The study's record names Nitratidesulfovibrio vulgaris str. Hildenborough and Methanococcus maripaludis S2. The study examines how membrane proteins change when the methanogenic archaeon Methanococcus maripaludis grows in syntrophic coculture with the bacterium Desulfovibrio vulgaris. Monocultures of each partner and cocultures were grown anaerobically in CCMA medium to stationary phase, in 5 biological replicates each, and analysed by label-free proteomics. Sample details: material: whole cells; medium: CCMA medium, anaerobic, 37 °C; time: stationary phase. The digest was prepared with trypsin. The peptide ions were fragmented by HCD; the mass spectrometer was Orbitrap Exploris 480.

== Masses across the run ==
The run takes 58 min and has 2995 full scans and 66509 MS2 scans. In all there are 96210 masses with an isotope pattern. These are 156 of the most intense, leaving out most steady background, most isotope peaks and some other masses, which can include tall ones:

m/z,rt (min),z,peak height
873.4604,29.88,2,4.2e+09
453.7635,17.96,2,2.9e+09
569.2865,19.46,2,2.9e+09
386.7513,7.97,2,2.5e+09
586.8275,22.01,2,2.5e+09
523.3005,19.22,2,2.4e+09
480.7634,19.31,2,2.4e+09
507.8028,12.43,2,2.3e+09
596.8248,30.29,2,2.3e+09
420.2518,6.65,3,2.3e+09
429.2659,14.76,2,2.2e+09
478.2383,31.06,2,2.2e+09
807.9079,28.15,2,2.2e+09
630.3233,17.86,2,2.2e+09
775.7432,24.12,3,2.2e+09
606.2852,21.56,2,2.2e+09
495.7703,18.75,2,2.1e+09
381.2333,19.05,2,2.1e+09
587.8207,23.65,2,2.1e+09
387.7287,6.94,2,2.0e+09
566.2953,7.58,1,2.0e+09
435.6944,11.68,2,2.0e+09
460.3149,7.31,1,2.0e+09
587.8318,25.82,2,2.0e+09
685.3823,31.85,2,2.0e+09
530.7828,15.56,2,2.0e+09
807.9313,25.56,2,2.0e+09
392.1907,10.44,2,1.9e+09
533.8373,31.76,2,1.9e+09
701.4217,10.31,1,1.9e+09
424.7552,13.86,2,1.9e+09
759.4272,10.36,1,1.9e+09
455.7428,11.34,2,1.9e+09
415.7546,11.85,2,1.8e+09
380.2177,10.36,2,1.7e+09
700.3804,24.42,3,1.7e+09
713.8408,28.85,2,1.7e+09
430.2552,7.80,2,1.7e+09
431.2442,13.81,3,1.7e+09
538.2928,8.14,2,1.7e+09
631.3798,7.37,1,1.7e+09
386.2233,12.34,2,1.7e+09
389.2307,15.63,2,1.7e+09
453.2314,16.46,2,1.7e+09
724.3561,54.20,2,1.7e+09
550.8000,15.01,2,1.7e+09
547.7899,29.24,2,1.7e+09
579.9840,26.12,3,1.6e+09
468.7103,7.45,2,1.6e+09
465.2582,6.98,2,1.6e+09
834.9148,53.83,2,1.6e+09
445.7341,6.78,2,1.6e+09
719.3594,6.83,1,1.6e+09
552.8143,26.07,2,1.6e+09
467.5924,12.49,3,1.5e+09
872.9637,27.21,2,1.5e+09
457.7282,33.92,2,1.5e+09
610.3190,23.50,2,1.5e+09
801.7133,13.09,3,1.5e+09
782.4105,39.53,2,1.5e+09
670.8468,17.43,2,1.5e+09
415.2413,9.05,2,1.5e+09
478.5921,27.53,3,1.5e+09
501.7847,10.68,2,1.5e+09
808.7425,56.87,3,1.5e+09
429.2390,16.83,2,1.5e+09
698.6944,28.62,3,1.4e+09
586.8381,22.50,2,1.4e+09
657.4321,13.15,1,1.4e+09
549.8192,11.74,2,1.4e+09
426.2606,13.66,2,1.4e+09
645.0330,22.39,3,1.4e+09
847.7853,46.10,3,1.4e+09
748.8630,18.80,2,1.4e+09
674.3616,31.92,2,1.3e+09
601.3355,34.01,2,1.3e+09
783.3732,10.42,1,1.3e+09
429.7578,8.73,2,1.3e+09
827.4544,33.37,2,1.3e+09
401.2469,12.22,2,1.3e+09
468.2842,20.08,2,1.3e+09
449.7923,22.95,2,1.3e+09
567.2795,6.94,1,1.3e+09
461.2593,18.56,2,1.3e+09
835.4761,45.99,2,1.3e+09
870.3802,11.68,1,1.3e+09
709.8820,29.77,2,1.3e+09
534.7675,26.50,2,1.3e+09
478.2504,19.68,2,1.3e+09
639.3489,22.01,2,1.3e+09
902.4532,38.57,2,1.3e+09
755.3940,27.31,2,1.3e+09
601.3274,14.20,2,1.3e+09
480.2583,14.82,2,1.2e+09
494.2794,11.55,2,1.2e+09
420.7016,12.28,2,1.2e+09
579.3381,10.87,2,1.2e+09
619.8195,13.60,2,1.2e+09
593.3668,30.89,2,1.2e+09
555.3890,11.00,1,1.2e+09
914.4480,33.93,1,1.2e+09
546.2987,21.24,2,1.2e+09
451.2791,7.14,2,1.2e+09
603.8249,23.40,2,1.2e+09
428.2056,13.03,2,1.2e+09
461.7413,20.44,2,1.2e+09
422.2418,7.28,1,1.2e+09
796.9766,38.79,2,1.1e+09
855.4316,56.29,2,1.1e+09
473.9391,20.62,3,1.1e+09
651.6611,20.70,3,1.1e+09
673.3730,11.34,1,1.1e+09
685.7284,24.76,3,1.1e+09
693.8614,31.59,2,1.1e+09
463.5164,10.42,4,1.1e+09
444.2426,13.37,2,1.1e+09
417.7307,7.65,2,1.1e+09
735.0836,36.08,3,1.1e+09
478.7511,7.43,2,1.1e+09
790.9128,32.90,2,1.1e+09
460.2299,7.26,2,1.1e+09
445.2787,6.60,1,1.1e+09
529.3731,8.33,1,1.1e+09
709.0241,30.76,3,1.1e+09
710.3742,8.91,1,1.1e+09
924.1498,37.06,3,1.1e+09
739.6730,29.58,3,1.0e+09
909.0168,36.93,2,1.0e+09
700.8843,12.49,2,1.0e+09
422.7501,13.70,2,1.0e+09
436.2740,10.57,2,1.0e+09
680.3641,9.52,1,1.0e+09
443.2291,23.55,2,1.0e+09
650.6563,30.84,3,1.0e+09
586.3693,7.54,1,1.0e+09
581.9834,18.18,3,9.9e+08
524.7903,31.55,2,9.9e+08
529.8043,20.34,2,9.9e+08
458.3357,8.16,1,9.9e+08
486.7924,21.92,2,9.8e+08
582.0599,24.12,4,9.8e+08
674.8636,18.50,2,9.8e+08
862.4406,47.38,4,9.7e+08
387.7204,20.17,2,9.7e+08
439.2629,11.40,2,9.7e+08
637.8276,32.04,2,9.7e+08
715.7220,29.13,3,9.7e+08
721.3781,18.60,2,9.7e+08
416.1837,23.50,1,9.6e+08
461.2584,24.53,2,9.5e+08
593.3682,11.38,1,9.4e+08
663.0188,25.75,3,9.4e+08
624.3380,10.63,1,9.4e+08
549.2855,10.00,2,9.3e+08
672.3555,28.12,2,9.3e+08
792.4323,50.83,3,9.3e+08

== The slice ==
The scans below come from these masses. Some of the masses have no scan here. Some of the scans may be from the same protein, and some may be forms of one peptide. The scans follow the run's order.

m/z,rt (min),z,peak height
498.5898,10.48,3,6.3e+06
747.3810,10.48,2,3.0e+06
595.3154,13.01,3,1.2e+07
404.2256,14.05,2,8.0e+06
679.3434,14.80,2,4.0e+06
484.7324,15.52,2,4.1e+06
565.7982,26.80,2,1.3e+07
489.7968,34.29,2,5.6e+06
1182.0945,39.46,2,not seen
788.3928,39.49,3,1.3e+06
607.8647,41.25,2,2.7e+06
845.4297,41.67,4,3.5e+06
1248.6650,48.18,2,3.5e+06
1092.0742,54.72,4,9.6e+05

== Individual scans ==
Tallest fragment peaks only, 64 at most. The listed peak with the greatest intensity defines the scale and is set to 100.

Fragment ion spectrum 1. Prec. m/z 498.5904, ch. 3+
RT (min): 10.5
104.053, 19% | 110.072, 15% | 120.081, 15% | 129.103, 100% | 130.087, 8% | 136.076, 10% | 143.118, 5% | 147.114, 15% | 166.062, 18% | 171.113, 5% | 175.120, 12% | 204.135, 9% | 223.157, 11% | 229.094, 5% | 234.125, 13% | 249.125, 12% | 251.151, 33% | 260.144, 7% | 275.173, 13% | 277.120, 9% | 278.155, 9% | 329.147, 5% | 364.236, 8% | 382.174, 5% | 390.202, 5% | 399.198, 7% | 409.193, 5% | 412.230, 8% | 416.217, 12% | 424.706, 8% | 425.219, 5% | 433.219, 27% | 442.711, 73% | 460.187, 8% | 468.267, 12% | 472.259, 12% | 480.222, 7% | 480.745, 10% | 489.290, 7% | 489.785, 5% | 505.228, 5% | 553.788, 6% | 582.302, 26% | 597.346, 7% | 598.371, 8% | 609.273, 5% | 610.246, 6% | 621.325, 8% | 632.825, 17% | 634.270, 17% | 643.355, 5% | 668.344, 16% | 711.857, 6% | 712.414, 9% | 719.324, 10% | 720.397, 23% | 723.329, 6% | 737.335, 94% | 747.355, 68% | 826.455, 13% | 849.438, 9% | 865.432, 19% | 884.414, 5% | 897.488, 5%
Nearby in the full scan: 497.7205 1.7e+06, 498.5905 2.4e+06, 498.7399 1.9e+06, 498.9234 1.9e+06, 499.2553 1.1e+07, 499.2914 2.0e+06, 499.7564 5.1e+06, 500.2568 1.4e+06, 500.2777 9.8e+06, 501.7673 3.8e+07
Hits:
1. ASATGYGSRPSGGGLR: very likely
Source protein: Nickel insertion protein (DVU_2772, Q727T2, Nitratidesulfovibrio vulgaris)
Matched peaks: 175.12 = y1, 643.36 = y7, 472.26 = y10 2+, 553.79 = y11 2+, 582.30 = y12 2+, 632.83 = y13 2+, 668.34 = y14 2+, 711.86 = y15 2+, 136.08 = Imm-Y
Likely also present: MKGAEAMMK, charge 2, m/z 498.74; its peaks: 147.11 = y1, 260.14 = b2, 278.16 = y2, 409.19 = y3, 609.27 = y5, 719.32 = b7, 737.34 = y7, 865.43 = y8

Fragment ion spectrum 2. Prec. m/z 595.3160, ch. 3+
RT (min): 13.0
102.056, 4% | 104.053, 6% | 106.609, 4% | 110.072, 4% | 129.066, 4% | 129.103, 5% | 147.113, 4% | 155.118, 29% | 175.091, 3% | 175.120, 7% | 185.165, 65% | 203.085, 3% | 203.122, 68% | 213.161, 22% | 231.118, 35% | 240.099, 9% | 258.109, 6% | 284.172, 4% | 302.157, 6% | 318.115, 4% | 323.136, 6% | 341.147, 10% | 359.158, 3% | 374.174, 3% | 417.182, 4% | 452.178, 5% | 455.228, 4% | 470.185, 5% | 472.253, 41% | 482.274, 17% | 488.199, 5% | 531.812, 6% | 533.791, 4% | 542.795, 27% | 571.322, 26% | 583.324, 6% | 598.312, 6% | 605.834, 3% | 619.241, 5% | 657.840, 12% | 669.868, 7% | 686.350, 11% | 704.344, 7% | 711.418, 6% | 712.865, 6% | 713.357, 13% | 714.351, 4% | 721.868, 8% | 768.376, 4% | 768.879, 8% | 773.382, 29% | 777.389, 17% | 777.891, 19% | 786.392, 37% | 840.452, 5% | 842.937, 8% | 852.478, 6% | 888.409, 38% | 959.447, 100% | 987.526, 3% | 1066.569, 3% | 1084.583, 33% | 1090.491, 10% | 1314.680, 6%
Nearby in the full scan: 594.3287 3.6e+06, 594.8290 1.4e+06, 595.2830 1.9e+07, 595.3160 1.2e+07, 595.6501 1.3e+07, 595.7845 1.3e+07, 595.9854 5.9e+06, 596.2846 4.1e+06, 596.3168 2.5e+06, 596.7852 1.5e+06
Hits:
1. VIEQTEPFEKTPTHK: near certain
Source protein: AMP-binding enzyme family protein (DVU_3119, Q726I8, Nitratidesulfovibrio vulgaris)
Matched peaks: 147.11 = y1, 284.17 = y2, 482.27 = y4, 583.32 = y5, 711.42 = y6, 987.53 = y8, 1084.58 = y9, 542.80 = y9 2+, 1314.68 = y11, 657.84 = y11 2+, 721.87 = y12 2+, 786.39 = y13 2+, 842.94 = y14 2+, 213.16 = b2, 129.10 = y1-H2O, 1066.57 = y9-H2O, 533.79 = y9-H2O 2+, 598.31 = y10-H2O 2+, 712.87 = y12-H2O 2+, 713.36 = y12-NH3 2+, 777.39 = y13-H2O 2+, 185.17 = a2, 341.15 = int EQT-H2O, 359.16 = int EQT, 374.17 = int EPF, 488.20 = int EQTE, 102.06 = Imm-E, 110.07 = Imm-H, 777.89 = y13-H2O 2+ isotope
Likely also present: VMADSDVPAER, charge 2, m/z 595.28; its peaks: 175.12 = y1, 231.12 = b2, 302.16 = b3, 417.18 = b4, 472.25 = y4, 571.32 = y5, 619.24 = b6, 686.35 = y6, 773.38 = y7, 888.41 = y8, 959.45 = y9, 1090.49 = y10

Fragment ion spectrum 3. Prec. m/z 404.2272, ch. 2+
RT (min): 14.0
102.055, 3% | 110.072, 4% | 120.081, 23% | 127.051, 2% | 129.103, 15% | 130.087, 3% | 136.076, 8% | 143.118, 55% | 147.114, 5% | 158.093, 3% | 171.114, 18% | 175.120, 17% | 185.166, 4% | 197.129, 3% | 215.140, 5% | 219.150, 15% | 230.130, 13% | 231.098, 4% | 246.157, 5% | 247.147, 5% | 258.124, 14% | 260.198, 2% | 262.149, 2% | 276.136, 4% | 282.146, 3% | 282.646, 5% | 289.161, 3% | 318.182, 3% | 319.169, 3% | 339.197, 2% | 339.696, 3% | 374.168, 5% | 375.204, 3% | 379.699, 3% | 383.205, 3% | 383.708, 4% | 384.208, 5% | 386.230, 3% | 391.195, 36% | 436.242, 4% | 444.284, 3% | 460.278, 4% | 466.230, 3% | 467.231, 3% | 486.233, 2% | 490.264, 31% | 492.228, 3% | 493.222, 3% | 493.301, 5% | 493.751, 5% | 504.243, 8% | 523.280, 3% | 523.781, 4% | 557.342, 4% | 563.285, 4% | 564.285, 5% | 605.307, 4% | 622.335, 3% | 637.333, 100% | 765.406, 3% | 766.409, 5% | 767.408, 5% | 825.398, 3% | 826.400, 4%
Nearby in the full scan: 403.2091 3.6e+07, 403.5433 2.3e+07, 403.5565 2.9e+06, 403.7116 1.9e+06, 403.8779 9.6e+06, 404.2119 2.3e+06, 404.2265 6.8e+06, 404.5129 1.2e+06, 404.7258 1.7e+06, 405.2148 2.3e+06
Hits:
1. AVFVSER: very likely
Source protein: AMP-binding enzyme family protein (DVU_3119, Q726I8, Nitratidesulfovibrio vulgaris)
Matched peaks: 175.12 = y1, 391.20 = y3, 490.26 = y4, 637.33 = y5, 319.17 = y5 2+, 171.11 = b2, 318.18 = b3, 158.09 = y1-NH3, 374.17 = y3-NH3, 143.12 = a2, 219.15 = int VF-CO, 247.15 = int VF, 102.06 = Imm-E, 120.08 = Imm-F

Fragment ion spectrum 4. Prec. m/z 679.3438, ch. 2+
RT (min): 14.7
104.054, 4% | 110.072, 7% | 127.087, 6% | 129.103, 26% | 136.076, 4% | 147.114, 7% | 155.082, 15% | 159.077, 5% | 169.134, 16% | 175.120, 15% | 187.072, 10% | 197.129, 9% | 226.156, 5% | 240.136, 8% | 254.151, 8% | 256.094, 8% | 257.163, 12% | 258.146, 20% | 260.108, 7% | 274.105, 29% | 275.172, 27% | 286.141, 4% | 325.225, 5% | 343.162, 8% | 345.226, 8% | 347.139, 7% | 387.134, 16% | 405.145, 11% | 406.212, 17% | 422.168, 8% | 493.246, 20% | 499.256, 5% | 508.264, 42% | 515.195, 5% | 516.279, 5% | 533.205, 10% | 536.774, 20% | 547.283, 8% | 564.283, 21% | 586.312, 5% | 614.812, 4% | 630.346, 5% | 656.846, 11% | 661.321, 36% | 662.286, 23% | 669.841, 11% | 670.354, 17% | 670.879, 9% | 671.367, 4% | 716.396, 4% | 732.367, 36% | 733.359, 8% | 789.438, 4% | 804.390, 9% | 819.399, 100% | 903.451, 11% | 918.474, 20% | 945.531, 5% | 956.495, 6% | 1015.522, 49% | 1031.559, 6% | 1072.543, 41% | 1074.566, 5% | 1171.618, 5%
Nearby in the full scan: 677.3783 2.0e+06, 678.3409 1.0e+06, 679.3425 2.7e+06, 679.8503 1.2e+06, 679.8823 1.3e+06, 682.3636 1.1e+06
Hits:
1. ADVGPVSANSDAVR: near certain
Source protein: Ribosomal large subunit pseudouridine synthase C (rluC, Q725K3, Nitratidesulfovibrio vulgaris)
Matched peaks: 175.12 = y1, 345.23 = y3, 547.28 = y5, 732.37 = y7, 819.40 = y8, 918.47 = y9, 1015.52 = y10, 508.26 = y10 2+, 1072.54 = y11, 536.77 = y11 2+, 1171.62 = y12, 586.31 = y12 2+, 187.07 = b2, 286.14 = b3, 343.16 = b4, 257.16 = y2-NH3, 499.26 = y10-H2O 2+, 159.08 = a2, 258.15 = a3, 127.09 = int GP-CO, 155.08 = int GP, 169.13 = int PV-CO, 197.13 = int PV, 254.15 = int VGP, 256.09 = int SDA-H2O, 274.11 = int SDA

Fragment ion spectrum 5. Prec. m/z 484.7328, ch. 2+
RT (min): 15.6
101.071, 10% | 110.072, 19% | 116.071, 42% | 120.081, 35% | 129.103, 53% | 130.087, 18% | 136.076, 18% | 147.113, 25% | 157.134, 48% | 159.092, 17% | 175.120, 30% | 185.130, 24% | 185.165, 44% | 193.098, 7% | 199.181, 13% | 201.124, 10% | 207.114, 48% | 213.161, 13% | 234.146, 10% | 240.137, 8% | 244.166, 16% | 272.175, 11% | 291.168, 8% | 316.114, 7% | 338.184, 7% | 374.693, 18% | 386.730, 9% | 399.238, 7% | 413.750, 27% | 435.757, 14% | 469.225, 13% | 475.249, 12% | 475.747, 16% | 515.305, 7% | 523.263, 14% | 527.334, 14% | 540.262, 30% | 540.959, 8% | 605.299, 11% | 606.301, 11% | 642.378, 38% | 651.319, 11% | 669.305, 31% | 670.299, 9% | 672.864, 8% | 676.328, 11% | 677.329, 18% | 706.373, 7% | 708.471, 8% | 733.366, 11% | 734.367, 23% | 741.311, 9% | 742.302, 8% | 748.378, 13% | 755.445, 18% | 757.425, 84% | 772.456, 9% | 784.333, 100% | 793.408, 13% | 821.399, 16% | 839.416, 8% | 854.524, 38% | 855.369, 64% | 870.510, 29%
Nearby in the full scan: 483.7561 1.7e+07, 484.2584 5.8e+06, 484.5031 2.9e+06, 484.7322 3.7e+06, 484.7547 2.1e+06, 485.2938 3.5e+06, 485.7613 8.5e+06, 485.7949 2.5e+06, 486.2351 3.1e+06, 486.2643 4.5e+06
Hits:
1. LADEAMYR: near certain
Source protein: Sensory box/GGDEF domain protein (DVU_0355, Q72F59, Nitratidesulfovibrio vulgaris)
Matched peaks: 175.12 = y1, 338.18 = y2, 469.23 = y3, 540.26 = y4, 669.31 = y5, 784.33 = y6, 855.37 = y7, 185.13 = b2, 157.13 = a2, 316.11 = int ADE, 136.08 = Imm-Y

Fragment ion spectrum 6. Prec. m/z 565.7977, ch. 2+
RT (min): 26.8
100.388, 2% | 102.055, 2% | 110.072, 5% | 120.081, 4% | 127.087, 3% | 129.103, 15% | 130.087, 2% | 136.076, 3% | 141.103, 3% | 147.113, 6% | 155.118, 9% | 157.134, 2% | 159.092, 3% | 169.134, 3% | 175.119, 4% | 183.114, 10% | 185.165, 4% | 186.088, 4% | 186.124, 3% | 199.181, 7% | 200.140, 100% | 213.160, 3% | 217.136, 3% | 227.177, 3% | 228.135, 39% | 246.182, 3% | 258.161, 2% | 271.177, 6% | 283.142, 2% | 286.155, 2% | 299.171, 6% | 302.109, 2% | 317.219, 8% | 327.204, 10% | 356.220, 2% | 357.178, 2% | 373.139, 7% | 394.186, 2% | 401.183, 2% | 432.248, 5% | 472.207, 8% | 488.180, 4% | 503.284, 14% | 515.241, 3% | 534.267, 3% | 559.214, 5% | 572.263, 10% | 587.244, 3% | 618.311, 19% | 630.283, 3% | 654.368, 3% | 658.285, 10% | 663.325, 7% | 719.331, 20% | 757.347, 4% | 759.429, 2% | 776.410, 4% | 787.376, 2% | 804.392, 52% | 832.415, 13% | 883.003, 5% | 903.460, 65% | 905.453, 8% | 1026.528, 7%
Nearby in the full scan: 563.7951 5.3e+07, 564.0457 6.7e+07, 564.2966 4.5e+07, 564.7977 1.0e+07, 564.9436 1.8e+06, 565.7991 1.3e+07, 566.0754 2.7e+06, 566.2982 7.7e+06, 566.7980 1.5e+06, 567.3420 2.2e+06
Hits:
1. NIVWDADAVK: near certain
Source protein: AMP-binding enzyme family protein (DVU_3119, Q726I8, Nitratidesulfovibrio vulgaris)
Matched peaks: 147.11 = y1, 246.18 = y2, 317.22 = y3, 432.25 = y4, 503.28 = y5, 618.31 = y6, 804.39 = y7, 903.46 = y8, 228.14 = b2, 327.20 = b3, 129.10 = y1-H2O, 130.09 = y1-NH3, 394.19 = y7-NH3 2+, 200.14 = a2, 185.17 = int IV-CO, 213.16 = int IV, 258.16 = int VW-CO, 286.16 = int VW, 357.18 = int ADAV, 373.14 = int DADA, 401.18 = int VWD, 488.18 = int WDAD, 159.09 = Imm-W
Likely also present: LIELGMTAAGR, charge 2, m/z 566.32; its peaks: 175.12 = y1, 227.18 = b2, 356.22 = b3, 663.33 = y7, 776.41 = y8, 905.45 = y9

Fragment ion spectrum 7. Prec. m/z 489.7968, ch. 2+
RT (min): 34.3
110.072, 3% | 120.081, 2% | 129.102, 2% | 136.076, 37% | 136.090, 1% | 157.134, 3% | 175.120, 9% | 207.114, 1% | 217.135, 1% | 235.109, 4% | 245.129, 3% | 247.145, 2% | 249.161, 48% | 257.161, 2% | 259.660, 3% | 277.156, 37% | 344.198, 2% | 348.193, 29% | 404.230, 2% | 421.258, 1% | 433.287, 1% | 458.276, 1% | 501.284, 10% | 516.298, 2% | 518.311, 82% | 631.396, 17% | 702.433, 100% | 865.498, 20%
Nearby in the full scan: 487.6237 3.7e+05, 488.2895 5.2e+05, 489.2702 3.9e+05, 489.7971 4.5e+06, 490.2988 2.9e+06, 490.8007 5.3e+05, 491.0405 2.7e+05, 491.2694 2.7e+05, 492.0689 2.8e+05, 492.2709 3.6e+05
Hits:
1. LYAIPFVR: near certain
Source protein: AMP-binding enzyme family protein (DVU_3119, Q726I8, Nitratidesulfovibrio vulgaris)
Matched peaks: 175.12 = y1, 421.26 = y3, 518.31 = y4, 259.66 = y4 2+, 631.40 = y5, 702.43 = y6, 865.50 = y7, 277.16 = b2, 348.19 = b3, 257.16 = y2-NH3, 404.23 = y3-NH3, 501.28 = y4-NH3, 249.16 = a2, 207.11 = int YA-CO, 217.14 = int PF-CO, 235.11 = int YA, 245.13 = int PF, 247.15 = int FV, 344.20 = int PFV, 120.08 = Imm-F, 136.08 = Imm-Y

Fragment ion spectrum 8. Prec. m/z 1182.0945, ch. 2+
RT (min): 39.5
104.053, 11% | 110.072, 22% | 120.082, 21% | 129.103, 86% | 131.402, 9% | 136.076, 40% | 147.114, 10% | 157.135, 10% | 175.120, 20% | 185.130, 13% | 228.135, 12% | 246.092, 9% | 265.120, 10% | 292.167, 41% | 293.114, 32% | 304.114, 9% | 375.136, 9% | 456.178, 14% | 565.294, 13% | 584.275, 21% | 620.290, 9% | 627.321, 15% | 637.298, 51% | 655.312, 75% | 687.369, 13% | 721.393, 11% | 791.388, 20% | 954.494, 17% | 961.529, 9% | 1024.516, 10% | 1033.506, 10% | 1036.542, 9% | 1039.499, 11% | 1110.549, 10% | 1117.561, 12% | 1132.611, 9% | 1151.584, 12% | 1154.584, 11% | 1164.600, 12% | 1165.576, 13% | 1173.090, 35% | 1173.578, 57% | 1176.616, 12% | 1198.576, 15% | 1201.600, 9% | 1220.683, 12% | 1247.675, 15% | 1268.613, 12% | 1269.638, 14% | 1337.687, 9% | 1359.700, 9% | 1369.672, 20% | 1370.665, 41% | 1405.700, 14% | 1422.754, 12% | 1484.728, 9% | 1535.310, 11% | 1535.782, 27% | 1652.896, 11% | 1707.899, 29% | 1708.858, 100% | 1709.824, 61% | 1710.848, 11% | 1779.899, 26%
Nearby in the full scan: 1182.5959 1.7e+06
Hits:
1. EYYKAPQ[+0.9840]ITASAFTPEGWFR: very likely
Source protein: AMP-binding enzyme family protein (DVU_3119, Q726I8, Nitratidesulfovibrio vulgaris)
Matched peaks: 175.12 = y1, 565.29 = y4, 791.39 = y6, 1039.50 = y8, 1110.55 = y9, 1268.61 = y11, 1369.67 = y12, 1708.86 = y15, 1779.90 = y16, 954.49 = y17 2+, 1117.56 = y19 2+, 293.11 = b2, 456.18 = b3, 584.28 = b4, 655.31 = b5, 627.32 = b11 2+, 637.30 = b5-H2O, 265.12 = a2, 1173.09 = p-H2O 2+, 1173.58 = p-NH3 2+, 292.17 = int YK, 120.08 = Imm-F, 136.08 = Imm-Y

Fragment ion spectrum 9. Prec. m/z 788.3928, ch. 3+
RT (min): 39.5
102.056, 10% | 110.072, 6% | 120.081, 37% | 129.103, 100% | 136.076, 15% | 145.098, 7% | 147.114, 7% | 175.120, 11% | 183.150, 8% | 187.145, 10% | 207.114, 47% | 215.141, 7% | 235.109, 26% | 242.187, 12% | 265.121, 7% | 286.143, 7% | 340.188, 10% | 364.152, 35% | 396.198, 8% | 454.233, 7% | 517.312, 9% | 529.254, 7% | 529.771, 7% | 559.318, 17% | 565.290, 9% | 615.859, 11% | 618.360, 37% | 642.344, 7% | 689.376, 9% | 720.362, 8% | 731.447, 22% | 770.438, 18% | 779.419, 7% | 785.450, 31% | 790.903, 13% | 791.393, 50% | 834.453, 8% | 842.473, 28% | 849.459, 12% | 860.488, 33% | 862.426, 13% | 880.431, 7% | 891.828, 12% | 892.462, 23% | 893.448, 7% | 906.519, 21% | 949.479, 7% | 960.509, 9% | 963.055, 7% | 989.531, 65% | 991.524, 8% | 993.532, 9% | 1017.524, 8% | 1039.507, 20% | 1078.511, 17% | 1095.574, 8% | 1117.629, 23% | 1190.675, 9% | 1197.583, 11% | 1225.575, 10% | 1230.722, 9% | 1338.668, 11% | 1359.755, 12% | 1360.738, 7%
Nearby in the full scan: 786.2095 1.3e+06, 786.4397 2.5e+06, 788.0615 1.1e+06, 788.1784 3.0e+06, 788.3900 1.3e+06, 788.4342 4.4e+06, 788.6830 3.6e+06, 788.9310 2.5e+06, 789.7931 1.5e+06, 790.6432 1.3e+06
Hits:
1. EYYKAPQITASAFTPEGWFR with an M+1 precursor: likely
Source protein: AMP-binding enzyme family protein (DVU_3119, Q726I8, Nitratidesulfovibrio vulgaris), if the peptide is right
Matched peaks: 175.12 = y1, 565.29 = y4, 791.39 = y6, 396.20 = y6 2+, 1039.51 = y8, 1197.58 = y10, 880.43 = b7, 862.43 = b7-H2O, 102.06 = a1, 265.12 = a2, 120.08 = Imm-F, 136.08 = Imm-Y

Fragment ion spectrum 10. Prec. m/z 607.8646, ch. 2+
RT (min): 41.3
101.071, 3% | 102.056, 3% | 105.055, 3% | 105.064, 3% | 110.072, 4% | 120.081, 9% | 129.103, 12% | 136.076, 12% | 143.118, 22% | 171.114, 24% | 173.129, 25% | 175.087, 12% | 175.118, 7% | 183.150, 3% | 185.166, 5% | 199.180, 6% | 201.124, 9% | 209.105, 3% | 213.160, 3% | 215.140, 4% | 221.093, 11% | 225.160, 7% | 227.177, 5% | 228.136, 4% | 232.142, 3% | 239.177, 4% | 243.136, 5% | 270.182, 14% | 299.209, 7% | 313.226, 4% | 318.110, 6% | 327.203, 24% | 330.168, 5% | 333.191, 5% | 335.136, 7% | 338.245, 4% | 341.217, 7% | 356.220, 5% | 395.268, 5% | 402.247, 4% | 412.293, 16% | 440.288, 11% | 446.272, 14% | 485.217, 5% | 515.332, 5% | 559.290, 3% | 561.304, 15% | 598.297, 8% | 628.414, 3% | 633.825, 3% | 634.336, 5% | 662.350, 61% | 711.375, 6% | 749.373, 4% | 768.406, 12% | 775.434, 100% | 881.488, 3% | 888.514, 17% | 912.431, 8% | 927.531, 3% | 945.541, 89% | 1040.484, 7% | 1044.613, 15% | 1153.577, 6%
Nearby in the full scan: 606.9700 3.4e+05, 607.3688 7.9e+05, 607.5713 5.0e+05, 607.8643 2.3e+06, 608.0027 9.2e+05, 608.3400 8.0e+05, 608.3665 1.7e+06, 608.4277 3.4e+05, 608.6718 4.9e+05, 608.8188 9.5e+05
Hits:
1. GLVGIITDITGR: near certain
Source protein: Sensory box/GGDEF domain protein (DVU_0355, Q72F59, Nitratidesulfovibrio vulgaris)
Matched peaks: 175.12 = y1, 232.14 = y2, 333.19 = y3, 446.27 = y4, 561.30 = y5, 662.35 = y6, 775.43 = y7, 888.51 = y8, 945.54 = y9, 1044.61 = y10, 171.11 = b2, 270.18 = b3, 327.20 = b4, 440.29 = b5, 927.53 = y9-H2O, 143.12 = a2, 299.21 = a4, 412.29 = a5, 185.17 = int LV-CO, 199.18 = int II-CO, 213.16 = int LV, 215.14 = int IT, 227.18 = int II, 330.17 = int ITD

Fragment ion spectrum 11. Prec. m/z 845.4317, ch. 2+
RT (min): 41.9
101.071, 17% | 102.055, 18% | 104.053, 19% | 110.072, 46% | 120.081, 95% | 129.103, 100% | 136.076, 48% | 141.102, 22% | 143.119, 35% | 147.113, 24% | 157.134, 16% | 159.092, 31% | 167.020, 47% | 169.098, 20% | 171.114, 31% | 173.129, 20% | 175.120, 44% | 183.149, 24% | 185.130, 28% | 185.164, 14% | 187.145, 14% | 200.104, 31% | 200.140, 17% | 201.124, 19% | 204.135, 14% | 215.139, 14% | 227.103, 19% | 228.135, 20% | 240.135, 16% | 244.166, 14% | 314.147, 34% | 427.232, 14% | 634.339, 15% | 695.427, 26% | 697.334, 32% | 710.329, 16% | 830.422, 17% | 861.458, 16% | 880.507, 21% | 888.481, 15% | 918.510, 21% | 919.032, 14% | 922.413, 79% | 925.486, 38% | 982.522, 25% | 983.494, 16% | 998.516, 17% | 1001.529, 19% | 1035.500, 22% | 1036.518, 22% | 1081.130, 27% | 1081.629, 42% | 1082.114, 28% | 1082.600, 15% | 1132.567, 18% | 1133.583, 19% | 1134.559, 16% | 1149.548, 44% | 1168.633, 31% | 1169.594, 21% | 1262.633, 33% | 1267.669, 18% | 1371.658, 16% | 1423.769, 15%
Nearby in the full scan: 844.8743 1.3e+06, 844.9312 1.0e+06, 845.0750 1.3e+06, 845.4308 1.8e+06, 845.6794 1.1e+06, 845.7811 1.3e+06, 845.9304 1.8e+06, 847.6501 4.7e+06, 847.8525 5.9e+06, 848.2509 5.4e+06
Hits:
1. AQNILNLPDMFAEGR with an M+1 precursor: near certain
Source protein: Sensory box/GGDEF domain protein (DVU_0355, Q72F59, Nitratidesulfovibrio vulgaris)
Matched peaks: 175.12 = y1, 710.33 = y6, 922.41 = y8, 1035.50 = y9, 1149.55 = y10, 1262.63 = y11, 200.10 = b2, 314.15 = b3, 427.23 = b4, 101.07 = Imm-Q, 102.06 = Imm-E, 104.05 = Imm-M, 120.08 = Imm-F

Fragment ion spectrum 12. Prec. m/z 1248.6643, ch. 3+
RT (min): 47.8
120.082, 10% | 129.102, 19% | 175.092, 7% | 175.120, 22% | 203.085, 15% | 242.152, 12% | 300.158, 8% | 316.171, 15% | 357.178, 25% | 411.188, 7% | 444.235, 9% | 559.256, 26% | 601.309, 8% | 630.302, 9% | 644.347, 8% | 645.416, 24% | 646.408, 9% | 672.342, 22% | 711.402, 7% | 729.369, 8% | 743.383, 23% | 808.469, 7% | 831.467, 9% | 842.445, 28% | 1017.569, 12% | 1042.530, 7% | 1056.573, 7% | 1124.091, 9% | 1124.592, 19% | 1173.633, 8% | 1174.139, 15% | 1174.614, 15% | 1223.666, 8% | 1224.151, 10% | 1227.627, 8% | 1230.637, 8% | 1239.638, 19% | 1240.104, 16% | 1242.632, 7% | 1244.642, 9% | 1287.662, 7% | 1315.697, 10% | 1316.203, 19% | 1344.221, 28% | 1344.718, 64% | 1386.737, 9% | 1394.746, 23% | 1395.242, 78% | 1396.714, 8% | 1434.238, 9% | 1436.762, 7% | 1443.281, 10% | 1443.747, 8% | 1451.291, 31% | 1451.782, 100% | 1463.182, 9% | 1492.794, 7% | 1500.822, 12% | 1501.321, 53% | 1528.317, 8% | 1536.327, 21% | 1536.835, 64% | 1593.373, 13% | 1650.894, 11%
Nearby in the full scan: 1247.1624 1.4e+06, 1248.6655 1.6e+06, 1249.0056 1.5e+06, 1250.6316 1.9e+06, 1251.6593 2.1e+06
Hits: no peptide assigned
Several fragments fit a peptide of similar m/z: AMLQDIAVLTGGQVVSEDMGIKLENISVADLGTAKR, charge 3, m/z 1248.34; its peaks: 175.12 = y1, 203.09 = b2, 316.17 = b3, 559.26 = b5, 672.34 = b6, 831.47 = y8, 842.45 = b8, 1017.57 = y10, 1056.57 = b10

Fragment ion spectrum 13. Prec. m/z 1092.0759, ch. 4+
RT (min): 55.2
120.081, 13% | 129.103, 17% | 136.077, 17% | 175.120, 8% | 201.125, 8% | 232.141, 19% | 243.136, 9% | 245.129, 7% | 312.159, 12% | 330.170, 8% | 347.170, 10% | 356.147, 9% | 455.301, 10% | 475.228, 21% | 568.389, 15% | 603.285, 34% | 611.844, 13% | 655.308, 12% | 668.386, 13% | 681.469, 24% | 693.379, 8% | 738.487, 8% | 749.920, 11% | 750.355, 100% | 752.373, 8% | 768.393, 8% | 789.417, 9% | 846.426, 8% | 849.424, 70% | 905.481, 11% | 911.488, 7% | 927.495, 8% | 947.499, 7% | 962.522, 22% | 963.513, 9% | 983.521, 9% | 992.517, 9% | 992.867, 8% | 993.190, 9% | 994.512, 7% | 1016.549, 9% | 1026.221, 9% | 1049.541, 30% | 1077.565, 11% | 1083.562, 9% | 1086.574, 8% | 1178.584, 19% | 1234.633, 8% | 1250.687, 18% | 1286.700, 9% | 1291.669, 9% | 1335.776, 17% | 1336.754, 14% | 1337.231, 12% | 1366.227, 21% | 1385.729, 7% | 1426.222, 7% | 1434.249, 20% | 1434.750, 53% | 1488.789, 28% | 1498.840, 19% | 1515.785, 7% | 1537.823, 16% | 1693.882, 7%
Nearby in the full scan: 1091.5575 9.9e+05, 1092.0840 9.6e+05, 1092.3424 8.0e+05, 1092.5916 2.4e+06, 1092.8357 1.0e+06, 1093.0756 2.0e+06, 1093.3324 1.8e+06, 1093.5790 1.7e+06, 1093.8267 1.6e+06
Hits:
1. LKNVIIGPSGENIYPEEVEAIIHQSPFVLESLVFQQDGR: near certain
Source protein: AMP-binding enzyme family protein (DVU_3119, Q726I8, Nitratidesulfovibrio vulgaris)
Matched peaks: 175.12 = y1, 232.14 = y2, 347.17 = y3, 475.23 = y4, 603.29 = y5, 750.36 = y6, 849.42 = y7, 962.52 = y8, 1049.54 = y9, 1178.58 = y10, 1291.67 = y11, 1537.82 = y13, 1385.73 = y24 2+, 1434.25 = y25 2+, 1515.79 = y26 2+, 1086.57 = y28 3+, 1693.88 = y29 2+, 455.30 = b4, 568.39 = b5, 681.47 = b6, 738.49 = b7, 611.84 = b12 2+, 1335.78 = b13, 668.39 = b13 2+, 1498.84 = b14, 749.92 = b14 2+, 927.50 = b17 2+, 1366.23 = b25 2+, 992.52 = b27 3+, 201.13 = int SL, 243.14 = int LE, 245.13 = int PF, 312.16 = int LES-H2O, 330.17 = int LES, 356.15 = int PEE, 120.08 = Imm-F, 136.08 = Imm-Y, 1434.75 = y25 2+ isotope

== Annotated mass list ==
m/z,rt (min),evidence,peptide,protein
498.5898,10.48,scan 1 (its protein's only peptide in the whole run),ASATGYGSRPSGGGLR,Nickel insertion protein (Q727T2) (rests on one peptide)
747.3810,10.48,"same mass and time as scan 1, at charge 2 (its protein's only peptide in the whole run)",ASATGYGSRPSGGGLR,Nickel insertion protein (Q727T2) (rests on one peptide)
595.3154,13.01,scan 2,VIEQTEPFEKTPTHK,AMP-binding enzyme family protein (Q726I8)
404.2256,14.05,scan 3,AVFVSER,AMP-binding enzyme family protein (Q726I8)
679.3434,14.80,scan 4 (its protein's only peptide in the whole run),ADVGPVSANSDAVR,rluC (rests on one peptide)
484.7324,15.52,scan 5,LADEAMYR,Sensory box/GGDEF domain protein (Q72F59)
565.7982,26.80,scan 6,NIVWDADAVK,AMP-binding enzyme family protein (Q726I8)
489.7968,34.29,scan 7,LYAIPFVR,AMP-binding enzyme family protein (Q726I8)
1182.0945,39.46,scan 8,EYYKAPQ[+0.9840]ITASAFTPEGWFR,AMP-binding enzyme family protein (Q726I8)
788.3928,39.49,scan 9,EYYKAPQITASAFTPEGWFR with an M+1 precursor (uncertain),"AMP-binding enzyme family protein (Q726I8), if the peptide is right"
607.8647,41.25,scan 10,GLVGIITDITGR,Sensory box/GGDEF domain protein (Q72F59)
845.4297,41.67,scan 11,AQNILNLPDMFAEGR with an M+1 precursor,Sensory box/GGDEF domain protein (Q72F59)
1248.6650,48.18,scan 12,not assigned,-
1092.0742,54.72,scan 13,LKNVIIGPSGENIYPEEVEAIIHQSPFVLESLVFQQDGR,AMP-binding enzyme family protein (Q726I8)

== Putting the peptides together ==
- Scans 2, 3, 6, 7, 8 and 13: 6 peptides of AMP-binding enzyme family protein (DVU_3119, Q726I8, Nitratidesulfovibrio vulgaris). These scans cover residues 108-114, 205-214, 303-310, 413-432, 451-489 and 541-555 of its 564 residues. Scan 9 may belong here too.
- Scans 5, 10 and 11: 3 peptides of Sensory box/GGDEF domain protein (DVU_0355, Q72F59, Nitratidesulfovibrio vulgaris). These scans cover residues 265-276, 351-365 and 581-588 of its 607 residues.